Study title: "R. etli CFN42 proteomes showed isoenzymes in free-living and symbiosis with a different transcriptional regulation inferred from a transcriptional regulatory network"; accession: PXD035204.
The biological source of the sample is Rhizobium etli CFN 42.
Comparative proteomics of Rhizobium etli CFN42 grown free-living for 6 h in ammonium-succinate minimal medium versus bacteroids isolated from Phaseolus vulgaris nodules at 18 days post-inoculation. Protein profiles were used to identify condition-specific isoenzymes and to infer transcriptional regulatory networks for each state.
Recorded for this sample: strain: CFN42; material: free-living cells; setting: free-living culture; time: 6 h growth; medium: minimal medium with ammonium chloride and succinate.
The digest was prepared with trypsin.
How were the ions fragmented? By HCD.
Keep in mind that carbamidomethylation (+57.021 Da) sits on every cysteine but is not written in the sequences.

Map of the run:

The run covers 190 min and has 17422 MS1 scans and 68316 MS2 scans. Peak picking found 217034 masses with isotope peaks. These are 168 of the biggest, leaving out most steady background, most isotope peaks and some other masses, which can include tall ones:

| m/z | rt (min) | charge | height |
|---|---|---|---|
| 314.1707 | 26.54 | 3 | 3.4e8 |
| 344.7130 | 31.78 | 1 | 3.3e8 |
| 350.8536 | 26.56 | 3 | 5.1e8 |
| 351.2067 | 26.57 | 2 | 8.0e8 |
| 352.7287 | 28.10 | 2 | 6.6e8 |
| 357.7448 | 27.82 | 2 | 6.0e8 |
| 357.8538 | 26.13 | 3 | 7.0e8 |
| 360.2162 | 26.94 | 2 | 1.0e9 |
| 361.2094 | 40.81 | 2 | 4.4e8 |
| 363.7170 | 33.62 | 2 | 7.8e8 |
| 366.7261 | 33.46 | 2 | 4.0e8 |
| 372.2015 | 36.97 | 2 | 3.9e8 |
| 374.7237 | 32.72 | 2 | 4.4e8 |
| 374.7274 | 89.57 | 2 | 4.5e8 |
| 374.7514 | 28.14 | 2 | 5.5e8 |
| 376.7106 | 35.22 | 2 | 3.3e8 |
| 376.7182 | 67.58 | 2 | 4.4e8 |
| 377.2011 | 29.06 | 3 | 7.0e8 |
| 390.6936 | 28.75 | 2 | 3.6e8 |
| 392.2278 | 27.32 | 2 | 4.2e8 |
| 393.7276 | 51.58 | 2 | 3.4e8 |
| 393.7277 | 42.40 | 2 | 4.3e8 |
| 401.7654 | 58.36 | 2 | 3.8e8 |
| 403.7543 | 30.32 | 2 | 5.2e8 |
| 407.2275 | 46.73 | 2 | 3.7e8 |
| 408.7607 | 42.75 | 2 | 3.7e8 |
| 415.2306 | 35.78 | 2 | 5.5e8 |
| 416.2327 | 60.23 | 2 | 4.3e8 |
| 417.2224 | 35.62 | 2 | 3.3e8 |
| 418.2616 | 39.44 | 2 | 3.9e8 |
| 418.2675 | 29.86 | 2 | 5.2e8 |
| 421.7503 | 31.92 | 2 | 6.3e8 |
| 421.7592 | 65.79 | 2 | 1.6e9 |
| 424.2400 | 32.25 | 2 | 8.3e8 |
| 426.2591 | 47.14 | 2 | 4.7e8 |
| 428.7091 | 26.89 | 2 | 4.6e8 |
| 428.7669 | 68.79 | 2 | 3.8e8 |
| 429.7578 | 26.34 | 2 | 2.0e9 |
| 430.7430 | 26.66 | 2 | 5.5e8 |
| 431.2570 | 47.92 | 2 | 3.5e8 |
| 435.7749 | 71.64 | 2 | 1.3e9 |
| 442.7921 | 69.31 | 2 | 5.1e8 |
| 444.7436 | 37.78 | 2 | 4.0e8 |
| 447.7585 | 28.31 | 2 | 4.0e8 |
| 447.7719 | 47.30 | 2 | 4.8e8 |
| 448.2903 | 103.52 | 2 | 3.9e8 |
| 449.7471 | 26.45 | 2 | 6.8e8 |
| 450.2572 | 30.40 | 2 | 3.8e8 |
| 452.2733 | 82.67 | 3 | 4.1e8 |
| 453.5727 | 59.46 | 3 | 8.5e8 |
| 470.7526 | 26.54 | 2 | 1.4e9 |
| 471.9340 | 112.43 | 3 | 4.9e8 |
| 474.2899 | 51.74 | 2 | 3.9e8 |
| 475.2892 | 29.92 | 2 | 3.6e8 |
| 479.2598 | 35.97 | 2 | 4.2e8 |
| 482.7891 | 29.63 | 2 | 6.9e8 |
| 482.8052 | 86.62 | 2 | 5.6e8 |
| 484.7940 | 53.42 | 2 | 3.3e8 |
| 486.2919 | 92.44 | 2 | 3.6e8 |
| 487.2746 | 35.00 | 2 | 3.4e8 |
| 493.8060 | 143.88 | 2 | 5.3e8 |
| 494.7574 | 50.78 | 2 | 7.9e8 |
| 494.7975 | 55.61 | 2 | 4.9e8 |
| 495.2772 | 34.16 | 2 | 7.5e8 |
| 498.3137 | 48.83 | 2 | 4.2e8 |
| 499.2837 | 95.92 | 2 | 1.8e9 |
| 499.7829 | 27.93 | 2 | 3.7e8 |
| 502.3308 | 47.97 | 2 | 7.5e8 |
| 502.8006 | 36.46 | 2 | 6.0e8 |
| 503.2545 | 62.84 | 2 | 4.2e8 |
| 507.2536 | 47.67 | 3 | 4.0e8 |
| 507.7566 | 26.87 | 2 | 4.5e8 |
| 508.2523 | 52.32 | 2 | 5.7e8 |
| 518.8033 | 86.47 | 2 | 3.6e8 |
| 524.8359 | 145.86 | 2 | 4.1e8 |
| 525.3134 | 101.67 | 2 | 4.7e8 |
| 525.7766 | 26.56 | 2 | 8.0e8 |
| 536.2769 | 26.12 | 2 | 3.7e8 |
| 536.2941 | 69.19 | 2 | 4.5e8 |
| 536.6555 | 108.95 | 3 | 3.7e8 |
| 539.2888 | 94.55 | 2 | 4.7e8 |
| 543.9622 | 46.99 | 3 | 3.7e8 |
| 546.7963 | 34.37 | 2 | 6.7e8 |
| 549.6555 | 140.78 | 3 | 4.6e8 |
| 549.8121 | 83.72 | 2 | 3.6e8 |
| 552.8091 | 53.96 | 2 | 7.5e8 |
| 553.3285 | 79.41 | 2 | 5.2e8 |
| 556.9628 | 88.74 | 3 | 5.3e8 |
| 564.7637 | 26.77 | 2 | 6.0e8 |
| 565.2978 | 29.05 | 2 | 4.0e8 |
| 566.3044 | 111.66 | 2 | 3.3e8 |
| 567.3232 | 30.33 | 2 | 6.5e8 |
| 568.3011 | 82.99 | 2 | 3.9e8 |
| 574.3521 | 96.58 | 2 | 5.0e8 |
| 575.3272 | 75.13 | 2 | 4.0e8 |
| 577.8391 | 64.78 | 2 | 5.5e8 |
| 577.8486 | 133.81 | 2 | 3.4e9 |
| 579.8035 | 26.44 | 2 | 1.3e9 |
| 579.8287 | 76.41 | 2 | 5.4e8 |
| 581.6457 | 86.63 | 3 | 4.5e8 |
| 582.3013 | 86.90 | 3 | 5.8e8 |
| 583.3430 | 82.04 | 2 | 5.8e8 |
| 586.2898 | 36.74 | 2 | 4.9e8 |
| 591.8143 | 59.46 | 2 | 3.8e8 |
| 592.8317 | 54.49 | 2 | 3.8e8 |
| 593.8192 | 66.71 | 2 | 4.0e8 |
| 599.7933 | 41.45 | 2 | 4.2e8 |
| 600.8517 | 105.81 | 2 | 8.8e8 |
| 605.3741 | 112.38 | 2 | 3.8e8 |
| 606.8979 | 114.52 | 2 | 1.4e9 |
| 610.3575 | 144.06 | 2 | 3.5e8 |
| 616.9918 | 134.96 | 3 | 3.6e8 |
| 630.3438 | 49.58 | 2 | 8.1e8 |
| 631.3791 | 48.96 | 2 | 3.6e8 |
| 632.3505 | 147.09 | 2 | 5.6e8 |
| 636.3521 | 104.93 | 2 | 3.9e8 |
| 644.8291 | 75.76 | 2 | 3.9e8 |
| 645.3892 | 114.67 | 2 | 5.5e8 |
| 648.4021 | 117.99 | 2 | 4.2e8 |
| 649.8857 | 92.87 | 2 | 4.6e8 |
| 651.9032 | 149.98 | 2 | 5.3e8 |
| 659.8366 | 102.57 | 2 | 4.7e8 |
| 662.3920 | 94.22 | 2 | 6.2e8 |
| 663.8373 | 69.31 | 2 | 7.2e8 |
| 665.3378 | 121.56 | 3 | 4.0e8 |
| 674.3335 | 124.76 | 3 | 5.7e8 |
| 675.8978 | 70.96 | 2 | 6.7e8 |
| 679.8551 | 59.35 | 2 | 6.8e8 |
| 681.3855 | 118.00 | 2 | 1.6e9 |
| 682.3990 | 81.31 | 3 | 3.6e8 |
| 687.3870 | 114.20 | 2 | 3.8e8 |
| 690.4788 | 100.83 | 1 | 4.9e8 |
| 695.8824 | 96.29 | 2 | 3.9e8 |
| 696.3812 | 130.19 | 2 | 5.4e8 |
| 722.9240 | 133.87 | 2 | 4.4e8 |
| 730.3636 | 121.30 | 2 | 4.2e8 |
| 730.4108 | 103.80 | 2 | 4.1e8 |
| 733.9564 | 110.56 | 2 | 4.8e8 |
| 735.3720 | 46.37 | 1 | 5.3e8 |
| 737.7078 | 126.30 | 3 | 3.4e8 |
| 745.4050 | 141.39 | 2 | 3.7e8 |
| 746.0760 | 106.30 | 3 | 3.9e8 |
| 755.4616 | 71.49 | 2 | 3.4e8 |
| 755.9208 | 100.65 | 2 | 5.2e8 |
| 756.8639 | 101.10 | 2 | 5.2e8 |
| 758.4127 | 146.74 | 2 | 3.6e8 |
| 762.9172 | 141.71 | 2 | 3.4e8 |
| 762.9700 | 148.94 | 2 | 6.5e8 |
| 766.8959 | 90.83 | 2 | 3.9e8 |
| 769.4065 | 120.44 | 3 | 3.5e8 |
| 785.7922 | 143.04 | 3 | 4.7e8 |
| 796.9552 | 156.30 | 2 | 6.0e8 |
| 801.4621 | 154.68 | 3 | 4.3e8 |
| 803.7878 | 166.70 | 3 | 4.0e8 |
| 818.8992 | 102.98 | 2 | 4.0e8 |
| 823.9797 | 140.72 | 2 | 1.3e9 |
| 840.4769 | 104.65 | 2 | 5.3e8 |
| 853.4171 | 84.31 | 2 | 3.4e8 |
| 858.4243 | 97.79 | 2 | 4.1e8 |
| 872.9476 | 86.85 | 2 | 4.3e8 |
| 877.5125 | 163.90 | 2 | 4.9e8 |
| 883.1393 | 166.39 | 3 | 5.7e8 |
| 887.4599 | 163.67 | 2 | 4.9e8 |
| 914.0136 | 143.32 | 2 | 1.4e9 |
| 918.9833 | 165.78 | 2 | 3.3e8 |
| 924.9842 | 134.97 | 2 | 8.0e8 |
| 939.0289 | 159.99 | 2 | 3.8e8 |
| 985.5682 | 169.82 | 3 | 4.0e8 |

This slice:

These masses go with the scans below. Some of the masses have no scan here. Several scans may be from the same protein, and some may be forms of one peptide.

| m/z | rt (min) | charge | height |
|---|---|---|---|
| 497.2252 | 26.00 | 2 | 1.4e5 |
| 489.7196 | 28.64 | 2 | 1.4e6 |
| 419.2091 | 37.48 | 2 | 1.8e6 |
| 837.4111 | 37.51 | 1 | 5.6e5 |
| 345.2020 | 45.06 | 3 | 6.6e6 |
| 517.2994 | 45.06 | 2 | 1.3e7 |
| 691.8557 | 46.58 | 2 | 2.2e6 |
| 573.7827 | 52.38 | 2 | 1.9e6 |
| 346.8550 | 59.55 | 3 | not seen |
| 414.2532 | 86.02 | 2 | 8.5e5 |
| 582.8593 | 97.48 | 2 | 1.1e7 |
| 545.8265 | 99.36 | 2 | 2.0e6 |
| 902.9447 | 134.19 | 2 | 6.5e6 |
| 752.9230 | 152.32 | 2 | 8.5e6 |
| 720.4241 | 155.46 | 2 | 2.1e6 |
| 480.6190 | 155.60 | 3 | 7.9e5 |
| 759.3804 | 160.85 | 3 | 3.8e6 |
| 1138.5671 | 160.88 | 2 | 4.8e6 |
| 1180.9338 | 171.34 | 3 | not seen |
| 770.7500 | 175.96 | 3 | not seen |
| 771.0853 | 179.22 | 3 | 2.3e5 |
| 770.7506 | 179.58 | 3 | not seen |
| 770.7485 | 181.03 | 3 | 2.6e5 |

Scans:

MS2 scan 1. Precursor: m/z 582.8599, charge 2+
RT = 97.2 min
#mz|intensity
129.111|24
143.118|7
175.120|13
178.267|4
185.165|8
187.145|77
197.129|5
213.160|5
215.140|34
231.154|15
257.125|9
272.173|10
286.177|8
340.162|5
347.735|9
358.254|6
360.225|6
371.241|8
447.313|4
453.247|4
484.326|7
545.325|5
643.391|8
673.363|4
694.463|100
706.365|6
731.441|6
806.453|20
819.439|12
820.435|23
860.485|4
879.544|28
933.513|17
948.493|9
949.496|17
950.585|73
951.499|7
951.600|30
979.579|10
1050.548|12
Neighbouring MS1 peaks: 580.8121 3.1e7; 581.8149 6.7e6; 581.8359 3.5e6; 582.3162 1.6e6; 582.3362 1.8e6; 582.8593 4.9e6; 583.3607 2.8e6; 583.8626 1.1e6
Interpreted peaks: 175.120 y1 +R, 272.173 y2 +P, 371.241 y3 +V, 484.326 y4 +I, 694.463 y6 +PI, 347.735 y6^2, 879.544 y8 +GQ, 950.585 y9 +A, 215.140 b2 +TI, 286.177 b3 +A, 197.129 b2-H2O, 453.247 b5-H2O, 187.145 a2, 185.165 IV-CO internal, 213.160 IV internal, 257.125 AGQ internal
Top hit: TIAGQPIIVPR
How sure: secure, 99%
Protein: Hypothetical conserved protein (RHE_PD00276, Q8KLF9)

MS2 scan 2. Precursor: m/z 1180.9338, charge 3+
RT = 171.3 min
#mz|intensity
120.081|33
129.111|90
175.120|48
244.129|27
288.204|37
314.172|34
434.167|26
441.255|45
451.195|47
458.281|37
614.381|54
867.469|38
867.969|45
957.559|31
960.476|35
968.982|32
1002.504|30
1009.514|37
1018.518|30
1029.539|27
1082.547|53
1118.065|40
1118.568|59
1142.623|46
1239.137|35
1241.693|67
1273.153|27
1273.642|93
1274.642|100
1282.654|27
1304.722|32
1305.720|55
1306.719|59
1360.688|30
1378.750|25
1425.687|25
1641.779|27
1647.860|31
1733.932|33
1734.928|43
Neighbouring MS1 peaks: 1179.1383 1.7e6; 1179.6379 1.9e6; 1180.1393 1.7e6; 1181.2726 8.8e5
Interpreted peaks: 451.195 y4, 1029.539 b9, 1142.623 b10 +I, 1241.693 b11 +V, 1378.750 b12 +H, 968.982 b17^2, 1018.518 b18^2 +V, 1082.547 b19^2 +Q, 1118.065 b20^2 +A, 1239.137 b22^2 +Q(+0.98)L, 1282.654 b23^2 +S, 1647.860 b30^2, 434.167 y4-NH3, 960.476 y9-NH3, 1360.688 y13-NH3, 1009.514 b18-H2O^2, 1273.642 b23-H2O^2, 314.172 AQ(+0.98)L internal, 120.081 immonium F, 1118.568 b20^2 M+1
Top hit: EIYRPAEAVIVHDNQNSVQAQ(+0.98)LSLLQTAFGNN
How sure: favoured, 75%
Other candidates: EIYRPAEAVIVHDNQNSVQAQLSLLQTAFGNN as its M+1 isotope, outside chance, 10%
Either deamidation, or the instrument picked a heavier isotope.
Protein: Hypothetical conserved protein (RHE_CH03505, Q2K4H5)

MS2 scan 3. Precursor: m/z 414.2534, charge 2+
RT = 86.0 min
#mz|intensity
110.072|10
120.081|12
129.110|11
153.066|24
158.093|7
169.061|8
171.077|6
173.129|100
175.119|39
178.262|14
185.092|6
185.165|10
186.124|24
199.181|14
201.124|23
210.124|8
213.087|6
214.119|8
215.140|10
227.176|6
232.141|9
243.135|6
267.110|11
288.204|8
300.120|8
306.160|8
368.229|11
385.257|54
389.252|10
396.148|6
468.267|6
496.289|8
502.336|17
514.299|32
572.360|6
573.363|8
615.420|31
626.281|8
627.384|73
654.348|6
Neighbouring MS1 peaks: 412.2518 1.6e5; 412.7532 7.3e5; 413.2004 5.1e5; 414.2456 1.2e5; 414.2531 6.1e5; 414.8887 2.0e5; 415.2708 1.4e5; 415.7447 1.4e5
Interpreted peaks: 175.119 y1 +R, 288.204 y2 +L, 385.257 y3 +P, 514.299 y4 +E, 627.384 y5 +I, 201.124 b2 +SL, 158.093 y1-NH3, 368.229 y3-NH3, 496.289 y4-H2O, 173.129 a2, 199.181 LI-CO internal, 215.140 IE-CO internal, 227.176 LI internal, 243.135 IE internal
Top hit: SLIEPLR
How sure: secure, 99%
Protein: Transcriptional regulator protein (RHE_CH01028, Q2KBE9)

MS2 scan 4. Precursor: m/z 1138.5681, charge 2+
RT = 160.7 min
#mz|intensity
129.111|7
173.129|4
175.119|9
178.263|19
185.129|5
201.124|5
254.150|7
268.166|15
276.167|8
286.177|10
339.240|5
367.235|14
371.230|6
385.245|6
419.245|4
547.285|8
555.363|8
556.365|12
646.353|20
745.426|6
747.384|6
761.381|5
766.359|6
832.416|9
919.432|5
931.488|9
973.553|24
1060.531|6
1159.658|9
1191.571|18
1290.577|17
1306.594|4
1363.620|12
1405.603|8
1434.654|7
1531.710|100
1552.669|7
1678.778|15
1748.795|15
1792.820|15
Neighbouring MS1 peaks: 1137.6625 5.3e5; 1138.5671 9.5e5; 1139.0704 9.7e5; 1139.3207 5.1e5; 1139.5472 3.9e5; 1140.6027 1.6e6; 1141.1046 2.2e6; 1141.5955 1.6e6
Interpreted peaks: 175.119 y1 +R, 276.167 y2 +T, 547.285 y5 +AAE, 646.353 y6 +V, 761.381 y7 +D, 832.416 y8 +A, 931.488 y9 +V, 1060.531 y10 +E, 1191.571 y11 +M, 1306.594 y12 +D, 1363.620 y13 +G, 1434.654 y14 +A, 1531.710 y15 +P, 766.359 y15^2, 1678.778 y16 +F, 1792.820 y17 +N, 185.129 b2 +IA, 286.177 b3 +T, 385.245 b4 +V, 745.426 b7 +VNF, 268.166 b3-H2O, 367.235 b4-H2O, 173.129 TV-CO internal, 201.124 TV internal, 371.230 ATVV internal
Top hit: IATVVNFPAGDMEVADVAAETR
How sure: secure, 99%
Protein: Deoxyribose-phosphate aldolase (deoC, Q2KDR9)
Probably mixed in: GVSIATPVFDGANEGDVNDMLR [z=2] - 419.245 y3, 747.384 y6, 919.432 y8, 1290.577 y12, 1405.603 y13, 1552.669 y14, 1748.795 y16

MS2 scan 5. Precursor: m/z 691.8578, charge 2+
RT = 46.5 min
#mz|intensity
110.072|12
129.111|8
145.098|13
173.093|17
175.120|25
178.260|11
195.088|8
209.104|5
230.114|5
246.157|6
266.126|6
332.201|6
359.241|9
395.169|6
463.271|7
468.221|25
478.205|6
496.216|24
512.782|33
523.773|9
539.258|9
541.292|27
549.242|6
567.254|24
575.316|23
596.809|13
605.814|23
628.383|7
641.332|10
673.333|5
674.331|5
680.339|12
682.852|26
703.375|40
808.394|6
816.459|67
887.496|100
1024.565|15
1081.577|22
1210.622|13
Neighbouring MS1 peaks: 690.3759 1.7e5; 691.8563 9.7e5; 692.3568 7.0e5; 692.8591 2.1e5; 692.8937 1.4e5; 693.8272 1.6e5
Interpreted peaks: 175.120 y1 +R, 246.157 y2 +A, 359.241 y3 +I, 575.316 y5 +SE, 703.375 y6 +Q, 816.459 y7 +L, 887.496 y8 +A, 1024.565 y9 +H, 512.782 y9^2, 1081.577 y10 +G, 541.292 y10^2, 1210.622 y11 +E, 605.814 y11^2, 641.332 y12^2 +A, 173.093 b2 +TA, 496.216 b5 +EGH, 567.254 b6 +A, 680.339 b7 +L, 808.394 b8 +Q, 596.809 y11-H2O^2, 478.205 b5-H2O, 549.242 b6-H2O, 145.098 a2, 468.221 a5, 539.258 a6, 682.852 parent-H2O^2, 195.088 GH internal, 209.104 HA internal, 266.126 GHA internal, 395.169 AEGH internal, 110.072 immonium H
Top hit: TAEGHALQSEIAR
How sure: secure, 99%
Protein: Hypothetical conserved protein (RHE_CH01976, Q2K8S5)

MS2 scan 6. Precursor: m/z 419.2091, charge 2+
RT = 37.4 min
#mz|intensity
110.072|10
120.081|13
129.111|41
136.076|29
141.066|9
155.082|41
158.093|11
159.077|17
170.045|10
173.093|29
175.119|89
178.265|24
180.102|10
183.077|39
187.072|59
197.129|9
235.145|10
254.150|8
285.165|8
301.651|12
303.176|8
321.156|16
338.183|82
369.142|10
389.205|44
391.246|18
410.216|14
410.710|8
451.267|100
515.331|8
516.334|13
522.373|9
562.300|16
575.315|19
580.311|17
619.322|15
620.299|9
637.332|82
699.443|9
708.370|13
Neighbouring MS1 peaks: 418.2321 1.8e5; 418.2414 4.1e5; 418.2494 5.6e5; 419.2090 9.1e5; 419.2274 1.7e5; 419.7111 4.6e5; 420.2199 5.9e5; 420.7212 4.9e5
Interpreted peaks: 175.119 y1 +R, 338.183 y2 +Y, 451.267 y3 +I, 580.311 y4 +E, 637.332 y5 +G, 708.370 y6 +A, 158.093 y1-NH3, 321.156 y2-NH3, 562.300 y4-H2O, 619.322 y5-H2O, 183.077 b2-H2O, 369.142 b4-H2O, 173.093 a2, 159.077 GE-CO internal, 187.072 GE internal, 136.076 immonium Y
Top hit: EAGEIYR
How sure: secure, 99%
Protein: Hypothetical conserved protein (RHE_CH01976, Q2K8S5)

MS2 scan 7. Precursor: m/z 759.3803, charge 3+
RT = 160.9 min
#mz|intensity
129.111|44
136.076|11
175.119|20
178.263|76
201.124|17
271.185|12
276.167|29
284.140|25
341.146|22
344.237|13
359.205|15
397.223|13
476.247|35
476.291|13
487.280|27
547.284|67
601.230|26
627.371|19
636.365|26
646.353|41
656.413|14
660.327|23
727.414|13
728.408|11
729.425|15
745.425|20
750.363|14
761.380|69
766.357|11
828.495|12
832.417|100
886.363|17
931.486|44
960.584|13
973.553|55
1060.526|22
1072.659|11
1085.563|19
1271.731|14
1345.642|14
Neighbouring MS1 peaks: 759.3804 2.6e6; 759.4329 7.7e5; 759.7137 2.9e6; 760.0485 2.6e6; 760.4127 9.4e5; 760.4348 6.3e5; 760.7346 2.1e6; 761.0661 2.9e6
The same neutral mass as scan 4, in a different charge state and at about the same time. Shared peaks include scan 4's y2, y5, y6, y7, y8, y9, y10 and y15^2.
Interpreted peaks: 175.119 y1 +R, 276.167 y2 +T, 476.247 y4 +AE, 547.284 y5 +A, 646.353 y6 +V, 761.380 y7 +D, 832.417 y8 +A, 931.486 y9 +V, 1060.526 y10 +E, 766.357 y15^2, 745.425 b7, 1085.563 b11, 1345.642 b13 +ME, 727.414 b7-H2O, 201.124 TV internal, 341.146 PAGD internal, 601.230 PAGDME internal
Top hit: IATVVNFPAGDMEVADVAAETR
How sure: secure, 99%
Protein: Deoxyribose-phosphate aldolase (deoC, Q2KDR9)

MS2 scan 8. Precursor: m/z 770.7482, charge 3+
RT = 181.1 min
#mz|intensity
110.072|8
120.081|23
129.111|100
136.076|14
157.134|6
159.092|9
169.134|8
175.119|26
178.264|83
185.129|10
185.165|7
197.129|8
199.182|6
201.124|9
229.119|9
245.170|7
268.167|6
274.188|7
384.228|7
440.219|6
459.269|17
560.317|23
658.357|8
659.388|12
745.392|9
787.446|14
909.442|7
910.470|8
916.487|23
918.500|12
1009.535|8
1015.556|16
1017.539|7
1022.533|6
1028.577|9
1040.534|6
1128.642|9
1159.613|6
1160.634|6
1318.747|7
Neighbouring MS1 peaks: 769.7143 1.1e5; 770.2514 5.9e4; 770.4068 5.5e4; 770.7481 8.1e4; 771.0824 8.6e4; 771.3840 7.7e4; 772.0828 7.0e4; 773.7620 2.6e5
Interpreted peaks: 175.119 y1 +R, 274.188 y2 +V, 459.269 y4 +GQ, 560.317 y5 +T, 659.388 y6 +V, 787.446 y7 +Q, 916.487 y8 +E, 1015.556 y9 +V, 1128.642 y10 +L, 268.167 APV internal
Top hit: AAPVSGADEIASLLVEQVTGQVR
How sure: probable, 90%
Protein: Malonyl CoA-acyl carrier protein transacylase (fabD, Q2KA91)

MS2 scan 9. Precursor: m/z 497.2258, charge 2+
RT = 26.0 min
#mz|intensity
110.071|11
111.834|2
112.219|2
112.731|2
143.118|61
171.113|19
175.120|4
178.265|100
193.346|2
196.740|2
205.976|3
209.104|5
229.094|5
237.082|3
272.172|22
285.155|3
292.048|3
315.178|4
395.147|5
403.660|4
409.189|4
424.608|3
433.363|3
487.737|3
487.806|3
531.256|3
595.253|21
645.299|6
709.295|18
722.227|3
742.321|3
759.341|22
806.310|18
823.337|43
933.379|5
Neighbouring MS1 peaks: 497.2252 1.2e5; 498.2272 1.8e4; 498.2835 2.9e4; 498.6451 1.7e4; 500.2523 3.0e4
Interpreted peaks: 175.120 y1 +R, 409.189 y3 +M(+15.99)S, 595.253 y5 +GE, 709.295 y6 +N, 823.337 y7 +N, 171.113 b2 +AV, 285.155 b3 +N, 531.256 y5-CH4SO, 645.299 y6-CH4SO, 759.341 y7-CH4SO, 806.310 y7-NH3, 403.660 y7-NH3^2, 143.118 a2, 229.094 NN internal
Top hit: AVNNGEM(+15.99)SR
How sure: probable, 85%
Protein: Hypothetical conserved protein (RHE_CH03505, Q2K4H5)

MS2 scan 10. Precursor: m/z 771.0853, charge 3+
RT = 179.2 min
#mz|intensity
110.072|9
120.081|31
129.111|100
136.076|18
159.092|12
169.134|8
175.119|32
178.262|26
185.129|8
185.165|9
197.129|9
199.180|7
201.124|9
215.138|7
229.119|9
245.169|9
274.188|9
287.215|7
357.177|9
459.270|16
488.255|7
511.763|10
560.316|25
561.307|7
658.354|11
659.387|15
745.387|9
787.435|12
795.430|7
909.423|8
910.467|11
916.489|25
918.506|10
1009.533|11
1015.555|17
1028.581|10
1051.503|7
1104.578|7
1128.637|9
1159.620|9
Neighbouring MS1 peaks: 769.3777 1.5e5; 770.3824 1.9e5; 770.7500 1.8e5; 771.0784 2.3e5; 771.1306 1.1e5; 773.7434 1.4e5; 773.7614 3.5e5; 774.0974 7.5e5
Interpreted peaks: 175.119 y1 +R, 274.188 y2 +V, 459.270 y4 +GQ, 560.316 y5 +T, 659.387 y6 +V, 787.435 y7 +Q, 916.489 y8 +E, 1015.555 y9 +V, 1128.637 y10 +L, 1051.503 b12-H2O, 357.177 VEQ internal
Top hit: AAPVSGADEIASLLVEQVTGQVR as its M+1 isotope
How sure: probable, 90%
Protein: Malonyl CoA-acyl carrier protein transacylase (fabD, Q2KA91)

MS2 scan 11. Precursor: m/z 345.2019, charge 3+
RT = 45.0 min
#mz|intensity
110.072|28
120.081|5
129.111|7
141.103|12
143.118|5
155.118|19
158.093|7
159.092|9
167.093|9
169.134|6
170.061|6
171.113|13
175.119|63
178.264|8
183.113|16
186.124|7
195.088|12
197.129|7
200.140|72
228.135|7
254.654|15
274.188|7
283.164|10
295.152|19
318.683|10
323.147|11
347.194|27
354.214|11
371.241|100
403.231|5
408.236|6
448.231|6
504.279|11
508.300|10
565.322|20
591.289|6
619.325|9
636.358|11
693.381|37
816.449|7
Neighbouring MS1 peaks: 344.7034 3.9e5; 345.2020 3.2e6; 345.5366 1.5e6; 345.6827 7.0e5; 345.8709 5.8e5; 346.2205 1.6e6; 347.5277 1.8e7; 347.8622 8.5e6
Interpreted peaks: 175.119 y1 +R, 274.188 y2 +V, 371.241 y3 +P, 186.124 y3^2, 508.300 y4 +H, 254.654 y4^2, 565.322 y5 +G, 283.164 y5^2, 636.358 y6 +A, 318.683 y6^2, 693.381 y7 +G, 347.194 y7^2, 228.135 b2 +NI, 158.093 y1-NH3, 354.214 y3-NH3, 200.140 a2, 143.118 LG-CO internal, 167.093 GH-CO internal, 169.134 PV-CO internal, 171.113 LG internal, 195.088 GH internal, 197.129 PV internal, 323.147 GAGH internal, 110.072 immonium H
Top hit: NILGAGHPVR
How sure: secure, 99%
Protein: Deoxyribose-phosphate aldolase (deoC, Q2KDR9)

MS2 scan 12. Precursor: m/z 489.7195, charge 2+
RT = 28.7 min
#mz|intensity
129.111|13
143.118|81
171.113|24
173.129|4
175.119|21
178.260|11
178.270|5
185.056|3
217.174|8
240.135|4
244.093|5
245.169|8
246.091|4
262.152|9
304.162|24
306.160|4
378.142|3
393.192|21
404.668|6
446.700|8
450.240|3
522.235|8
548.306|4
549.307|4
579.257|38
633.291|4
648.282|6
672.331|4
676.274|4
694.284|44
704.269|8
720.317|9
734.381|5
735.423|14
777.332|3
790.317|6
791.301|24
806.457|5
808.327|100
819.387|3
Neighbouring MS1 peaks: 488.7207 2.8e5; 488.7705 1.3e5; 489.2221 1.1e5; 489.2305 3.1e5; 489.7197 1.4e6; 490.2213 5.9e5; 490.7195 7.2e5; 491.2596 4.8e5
Relative to scan 9, the neutral mass is about 15.01 Da lighter. Shared peaks include that scan's b2 and y1. Moved by the same mass: that scan's y6 to 694.284, y7 to 808.327.
Interpreted peaks: 175.119 y1 +R, 262.152 y2 +S, 393.192 y3 +M, 522.235 y4 +E, 579.257 y5 +G, 694.284 y6 +N(+0.98), 808.327 y7 +N, 404.668 y7^2, 171.113 b2 +AV, 676.274 y6-H2O, 790.317 y7-H2O, 791.301 y7-NH3, 143.118 a2
Top hit: AVNN(+0.98)GEMSR
How sure: secure, 99%
Protein: Hypothetical conserved protein (RHE_CH03505, Q2K4H5)

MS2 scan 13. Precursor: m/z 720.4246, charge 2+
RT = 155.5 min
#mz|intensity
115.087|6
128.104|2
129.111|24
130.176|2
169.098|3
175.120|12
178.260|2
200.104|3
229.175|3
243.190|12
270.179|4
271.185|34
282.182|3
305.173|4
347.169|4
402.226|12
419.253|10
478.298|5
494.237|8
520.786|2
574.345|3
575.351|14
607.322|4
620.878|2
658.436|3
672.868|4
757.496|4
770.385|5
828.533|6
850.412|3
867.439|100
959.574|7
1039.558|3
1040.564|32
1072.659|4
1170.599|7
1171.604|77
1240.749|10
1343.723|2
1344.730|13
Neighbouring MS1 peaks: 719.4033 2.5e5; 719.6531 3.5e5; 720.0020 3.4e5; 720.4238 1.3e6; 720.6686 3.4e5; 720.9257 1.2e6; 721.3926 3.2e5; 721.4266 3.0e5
Interpreted peaks: 175.120 y1 +R, 757.496 y7, 828.533 y8 +A, 959.574 y9 +M, 1072.659 y10 +L, 1240.749 y12 +PA, 620.878 y12^2, 200.104 b2 +AQ
Top hit: AQPALMAVSIAVIR
How sure: probable, 90%
Protein: Malonyl CoA-acyl carrier protein transacylase (fabD, Q2KA91)

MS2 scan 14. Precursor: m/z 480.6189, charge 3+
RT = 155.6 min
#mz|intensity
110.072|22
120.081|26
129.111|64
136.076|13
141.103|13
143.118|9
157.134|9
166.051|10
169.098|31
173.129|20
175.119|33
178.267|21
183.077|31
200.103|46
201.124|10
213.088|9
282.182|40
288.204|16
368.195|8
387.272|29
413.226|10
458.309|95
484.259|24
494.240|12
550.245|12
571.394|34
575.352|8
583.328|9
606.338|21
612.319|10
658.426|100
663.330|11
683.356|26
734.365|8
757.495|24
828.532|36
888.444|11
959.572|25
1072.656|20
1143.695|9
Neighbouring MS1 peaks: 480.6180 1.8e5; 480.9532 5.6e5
Same neutral mass as scan 13, in a different charge state and at about the same time. Shared peaks include that scan's b2, y1, y7, y8, y9 and y10.
Interpreted peaks: 175.119 y1 +R, 288.204 y2 +I, 387.272 y3 +V, 458.309 y4 +A, 571.394 y5 +I, 658.426 y6 +S, 757.495 y7 +V, 828.532 y8 +A, 959.572 y9 +M, 1072.656 y10 +L, 1143.695 y11 +A, 200.103 b2 +AQ, 368.195 b4 +PA, 612.319 b6 +LM, 683.356 b7 +A, 183.077 b2-NH3, 141.103 PA-CO internal, 169.098 PA internal, 173.129 SI-CO internal, 201.124 SI internal, 282.182 PAL internal, 484.259 PALMA internal, 583.328 PALMAV internal
Top hit: AQPALMAVSIAVIR
How sure: secure, 99%
Protein: Malonyl CoA-acyl carrier protein transacylase (fabD, Q2KA91)

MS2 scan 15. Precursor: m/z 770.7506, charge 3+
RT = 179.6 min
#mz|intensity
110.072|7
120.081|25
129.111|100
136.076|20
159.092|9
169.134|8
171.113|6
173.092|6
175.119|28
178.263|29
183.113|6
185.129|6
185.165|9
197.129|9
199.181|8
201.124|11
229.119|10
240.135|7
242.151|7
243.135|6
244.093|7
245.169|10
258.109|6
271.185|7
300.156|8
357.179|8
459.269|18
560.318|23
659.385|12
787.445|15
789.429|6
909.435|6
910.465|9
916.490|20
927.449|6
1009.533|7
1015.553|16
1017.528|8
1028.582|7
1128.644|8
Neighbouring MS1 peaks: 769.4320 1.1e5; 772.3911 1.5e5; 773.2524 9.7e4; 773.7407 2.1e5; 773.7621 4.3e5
Same precursor as scan 8. Recurring here: scan 8's y1, y4, y5, y6, y7, y8, y9 and y10.
Interpreted peaks: 175.119 y1 +R, 459.269 y4 +GQV, 560.318 y5 +T, 659.385 y6 +V, 787.445 y7 +Q, 916.490 y8 +E, 1015.553 y9 +V, 1128.644 y10 +L, 240.135 b3 +AAP, 244.093 GAD internal, 357.179 VEQ internal
Top hit: AAPVSGADEIASLLVEQVTGQVR
How sure: probable, 90%
Protein: Malonyl CoA-acyl carrier protein transacylase (fabD, Q2KA91)

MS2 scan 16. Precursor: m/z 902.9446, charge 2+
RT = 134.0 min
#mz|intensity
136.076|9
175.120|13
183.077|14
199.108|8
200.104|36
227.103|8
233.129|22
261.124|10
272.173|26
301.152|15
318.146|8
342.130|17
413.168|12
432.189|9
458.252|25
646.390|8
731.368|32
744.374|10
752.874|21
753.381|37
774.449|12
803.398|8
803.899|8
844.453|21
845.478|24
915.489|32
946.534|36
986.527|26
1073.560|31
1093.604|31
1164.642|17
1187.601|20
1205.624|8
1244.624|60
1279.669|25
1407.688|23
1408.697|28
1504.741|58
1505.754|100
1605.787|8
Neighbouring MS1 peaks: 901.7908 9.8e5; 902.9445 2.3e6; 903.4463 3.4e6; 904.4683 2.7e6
Interpreted peaks: 175.120 y1 +R, 272.173 y2 +P, 458.252 y3 +W, 731.368 y5 +CI, 844.453 y6 +I, 915.489 y7 +A, 986.527 y8 +A, 1073.560 y9 +S, 1187.601 y10 +N, 1244.624 y11 +G, 1407.688 y12 +Y, 1504.741 y13 +P, 752.874 y13^2, 1605.787 y14 +T, 803.398 y14^2, 200.104 b2 +AQ, 301.152 b3 +T, 183.077 b2-NH3, 199.108 TP internal, 233.129 PY-CO internal, 261.124 PY internal, 318.146 PYG internal, 432.189 PYGN internal, 136.076 immonium Y, 753.381 y13^2 M+1, 803.899 y14^2 M+1, 1408.697 y12 M+1, 1505.754 y13 M+1
Top hit: AQTPYGNSAAICIWPR
How sure: secure, 99%
Protein: Deoxyribose-phosphate aldolase (deoC, Q2KDR9)

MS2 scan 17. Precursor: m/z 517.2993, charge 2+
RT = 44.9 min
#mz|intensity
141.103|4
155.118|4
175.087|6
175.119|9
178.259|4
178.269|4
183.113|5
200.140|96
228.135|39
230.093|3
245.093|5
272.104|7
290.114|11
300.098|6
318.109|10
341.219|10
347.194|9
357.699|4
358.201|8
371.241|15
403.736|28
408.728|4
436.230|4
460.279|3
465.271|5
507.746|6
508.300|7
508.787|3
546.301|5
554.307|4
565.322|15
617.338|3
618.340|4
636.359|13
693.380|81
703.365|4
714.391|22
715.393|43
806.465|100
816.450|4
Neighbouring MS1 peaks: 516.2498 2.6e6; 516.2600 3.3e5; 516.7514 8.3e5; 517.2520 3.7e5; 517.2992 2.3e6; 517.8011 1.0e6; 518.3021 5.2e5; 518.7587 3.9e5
Same neutral mass as scan 11, in a different charge state and at about the same time. The peaks in common include scan 11's b2, y1, y3, y4, y5, y6, y7 and y7^2.
Interpreted peaks: 175.119 y1 +R, 371.241 y3 +PV, 508.300 y4 +H, 565.322 y5 +G, 636.359 y6 +A, 693.380 y7 +G, 347.194 y7^2, 806.465 y8 +L, 403.736 y8^2, 460.279 y9^2 +I, 228.135 b2 +NI, 341.219 b3 +L, 200.140 a2, 508.787 parent-NH3^2
Top hit: NILGAGHPVR
How sure: secure, 99%
Protein: Deoxyribose-phosphate aldolase (deoC, Q2KDR9)

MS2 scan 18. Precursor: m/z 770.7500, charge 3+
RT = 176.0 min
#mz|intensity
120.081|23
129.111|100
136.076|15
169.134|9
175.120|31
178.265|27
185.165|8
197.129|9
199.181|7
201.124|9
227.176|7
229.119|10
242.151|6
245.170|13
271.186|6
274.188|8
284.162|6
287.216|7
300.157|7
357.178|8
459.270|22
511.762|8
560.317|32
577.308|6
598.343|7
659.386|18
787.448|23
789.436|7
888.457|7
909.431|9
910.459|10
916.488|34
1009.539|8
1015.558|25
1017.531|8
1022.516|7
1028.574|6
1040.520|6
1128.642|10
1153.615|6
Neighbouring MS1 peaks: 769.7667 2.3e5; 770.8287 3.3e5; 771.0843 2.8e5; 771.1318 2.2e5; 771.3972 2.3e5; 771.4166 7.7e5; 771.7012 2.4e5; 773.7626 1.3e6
The same precursor as scan 15, but 4 min earlier. The peaks in common include that scan's y1, y4, y5, y6, y7, y8, y9 and y10.
Interpreted peaks: 175.120 y1 +R, 274.188 y2 +V, 459.270 y4 +GQ, 560.317 y5 +T, 659.386 y6 +V, 787.448 y7 +Q, 916.488 y8 +E, 1015.558 y9 +V, 1128.642 y10 +L, 284.162 PVS internal, 357.178 VEQ internal
Top hit: AAPVSGADEIASLLVEQVTGQVR
How sure: probable, 90%
Protein: Malonyl CoA-acyl carrier protein transacylase (fabD, Q2KA91)

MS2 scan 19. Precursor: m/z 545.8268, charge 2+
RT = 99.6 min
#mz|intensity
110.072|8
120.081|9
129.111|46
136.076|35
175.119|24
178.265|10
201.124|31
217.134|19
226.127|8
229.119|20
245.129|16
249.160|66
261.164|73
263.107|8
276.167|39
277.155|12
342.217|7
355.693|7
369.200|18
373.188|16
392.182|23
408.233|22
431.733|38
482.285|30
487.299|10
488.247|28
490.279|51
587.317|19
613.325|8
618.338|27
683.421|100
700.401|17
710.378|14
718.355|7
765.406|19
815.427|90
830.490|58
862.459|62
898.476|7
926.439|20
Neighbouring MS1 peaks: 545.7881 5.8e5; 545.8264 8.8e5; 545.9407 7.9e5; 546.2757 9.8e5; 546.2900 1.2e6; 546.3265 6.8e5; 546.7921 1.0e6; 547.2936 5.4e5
Interpreted peaks: none
Top hit: no peptide assigned
A peptide near this m/z would explain some peaks: YIDIVPDTR [z=2] - 175.119 y1, 276.167 y2, 277.155 b2, 392.182 b3, 488.247 y4, 587.317 y5, 700.401 y6, 815.427 y7

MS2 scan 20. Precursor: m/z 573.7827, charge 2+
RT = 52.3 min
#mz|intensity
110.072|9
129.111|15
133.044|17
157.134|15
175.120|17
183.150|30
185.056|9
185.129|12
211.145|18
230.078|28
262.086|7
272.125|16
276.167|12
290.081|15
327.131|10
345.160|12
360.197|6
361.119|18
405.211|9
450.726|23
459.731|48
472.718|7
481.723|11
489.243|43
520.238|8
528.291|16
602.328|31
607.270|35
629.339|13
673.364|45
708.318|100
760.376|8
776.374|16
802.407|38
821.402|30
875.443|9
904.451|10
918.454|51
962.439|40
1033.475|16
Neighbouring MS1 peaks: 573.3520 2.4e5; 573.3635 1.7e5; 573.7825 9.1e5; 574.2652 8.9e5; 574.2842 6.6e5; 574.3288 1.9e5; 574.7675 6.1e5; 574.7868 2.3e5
Interpreted peaks: 175.120 y1 +R, 489.243 y4 +GQE, 602.328 y5 +L, 673.364 y6 +A, 802.407 y7 +E, 962.439 y8 +C, 481.723 y8^2, 1033.475 y9 +A, 185.129 b2 +LA, 345.160 b3 +C, 472.718 y8-H2O^2, 157.134 a2, 361.119 ACE internal, 133.044 immonium C(cam)
Top hit: LACEALGQER
How sure: secure, 99%
Protein: tRNA-specific adenosine deaminase (codAch1, Q2KBZ1)
Probably mixed in: DNPLTSDETR [z=2] - 230.078 b2, 276.167 y2, 327.131 b3, 405.211 y3, 520.238 y4, 607.270 y5, 708.318 y6, 821.402 y7, 918.454 y8

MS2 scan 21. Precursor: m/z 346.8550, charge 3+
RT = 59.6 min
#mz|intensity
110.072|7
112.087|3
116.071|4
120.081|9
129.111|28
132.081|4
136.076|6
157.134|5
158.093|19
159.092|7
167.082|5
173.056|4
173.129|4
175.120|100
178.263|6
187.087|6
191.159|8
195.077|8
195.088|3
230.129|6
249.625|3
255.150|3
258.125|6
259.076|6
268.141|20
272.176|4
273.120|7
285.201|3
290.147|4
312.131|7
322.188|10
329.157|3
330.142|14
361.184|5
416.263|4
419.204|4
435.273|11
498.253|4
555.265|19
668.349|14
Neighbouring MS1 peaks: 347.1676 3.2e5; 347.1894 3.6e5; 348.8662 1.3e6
Interpreted peaks: 175.120 y1 +R, 361.184 y3 +GE, 249.625 y4^2 +H, 555.265 y5 +G, 668.349 y6 +L, 158.093 y1-NH3, 419.204 y7-NH3^2, 157.134 a2, 195.088 GH internal, 230.129 AW-CO internal, 258.125 AW internal, 110.072 immonium H, 112.087 immonium R-NH3, 159.092 immonium W
Top hit: IAWLGHGER
How sure: secure, 98%
Protein: Urocanate hydratase (hutUch, Q2KDB7)

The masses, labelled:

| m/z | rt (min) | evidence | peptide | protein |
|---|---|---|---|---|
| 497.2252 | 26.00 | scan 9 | AVNNGEM(+15.99)SR | Hypothetical conserved protein (Q2K4H5) |
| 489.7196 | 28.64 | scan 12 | AVNN(+0.98)GEMSR | Hypothetical conserved protein (Q2K4H5) |
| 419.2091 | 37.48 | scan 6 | EAGEIYR | Hypothetical conserved protein (Q2K8S5) |
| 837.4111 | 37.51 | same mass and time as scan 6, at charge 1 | EAGEIYR | Hypothetical conserved protein (Q2K8S5) |
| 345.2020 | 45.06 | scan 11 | NILGAGHPVR | deoC |
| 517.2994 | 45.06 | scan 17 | NILGAGHPVR | deoC |
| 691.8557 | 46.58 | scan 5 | TAEGHALQSEIAR | Hypothetical conserved protein (Q2K8S5) |
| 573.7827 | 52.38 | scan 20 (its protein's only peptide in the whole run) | LACEALGQER | codAch1 (rests on one peptide) |
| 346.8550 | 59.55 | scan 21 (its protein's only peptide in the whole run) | IAWLGHGER | hutUch (rests on one peptide) |
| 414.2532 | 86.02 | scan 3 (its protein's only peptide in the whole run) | SLIEPLR | Transcriptional regulator protein (Q2KBE9) (rests on one peptide) |
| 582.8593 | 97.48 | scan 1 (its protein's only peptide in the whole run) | TIAGQPIIVPR | Hypothetical conserved protein (Q8KLF9) (rests on one peptide) |
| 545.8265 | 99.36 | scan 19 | unassigned | - |
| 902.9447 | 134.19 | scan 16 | AQTPYGNSAAICIWPR | deoC |
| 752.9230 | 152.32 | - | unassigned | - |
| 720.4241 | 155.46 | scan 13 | AQPALMAVSIAVIR | fabD |
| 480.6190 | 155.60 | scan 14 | AQPALMAVSIAVIR | fabD |
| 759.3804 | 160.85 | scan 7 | IATVVNFPAGDMEVADVAAETR | deoC |
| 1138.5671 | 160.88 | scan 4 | IATVVNFPAGDMEVADVAAETR | deoC |
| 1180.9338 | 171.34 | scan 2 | EIYRPAEAVIVHDNQNSVQAQ(+0.98)LSLLQTAFGNN (uncertain) | Hypothetical conserved protein (Q2K4H5) |
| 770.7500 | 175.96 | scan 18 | AAPVSGADEIASLLVEQVTGQVR | fabD |
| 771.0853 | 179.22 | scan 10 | AAPVSGADEIASLLVEQVTGQVR as its M+1 isotope | fabD |
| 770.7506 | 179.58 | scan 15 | AAPVSGADEIASLLVEQVTGQVR | fabD |
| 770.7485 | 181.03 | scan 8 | AAPVSGADEIASLLVEQVTGQVR | fabD |

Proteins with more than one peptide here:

- Scans 2, 9 and 12: 2 peptides of Hypothetical conserved protein (RHE_CH03505, Q2K4H5). These scans cover residues 81-89 and 140-171 of its 171 residues.
- Scans 4, 7, 11, 16 and 17: 3 peptides of Deoxyribose-phosphate aldolase (deoC, Q2KDR9). These scans cover residues 38-53 and 60-91 of its 258 residues.
- Scans 5 and 6: 2 peptides of Hypothetical conserved protein (RHE_CH01976, Q2K8S5). These scans cover residues 127-146 of its 350 residues.
- Scans 8, 10, 13, 14, 15 and 18: 2 peptides of Malonyl CoA-acyl carrier protein transacylase (fabD, Q2KA91). These scans cover residues 63-76 and 238-260 of its 316 residues.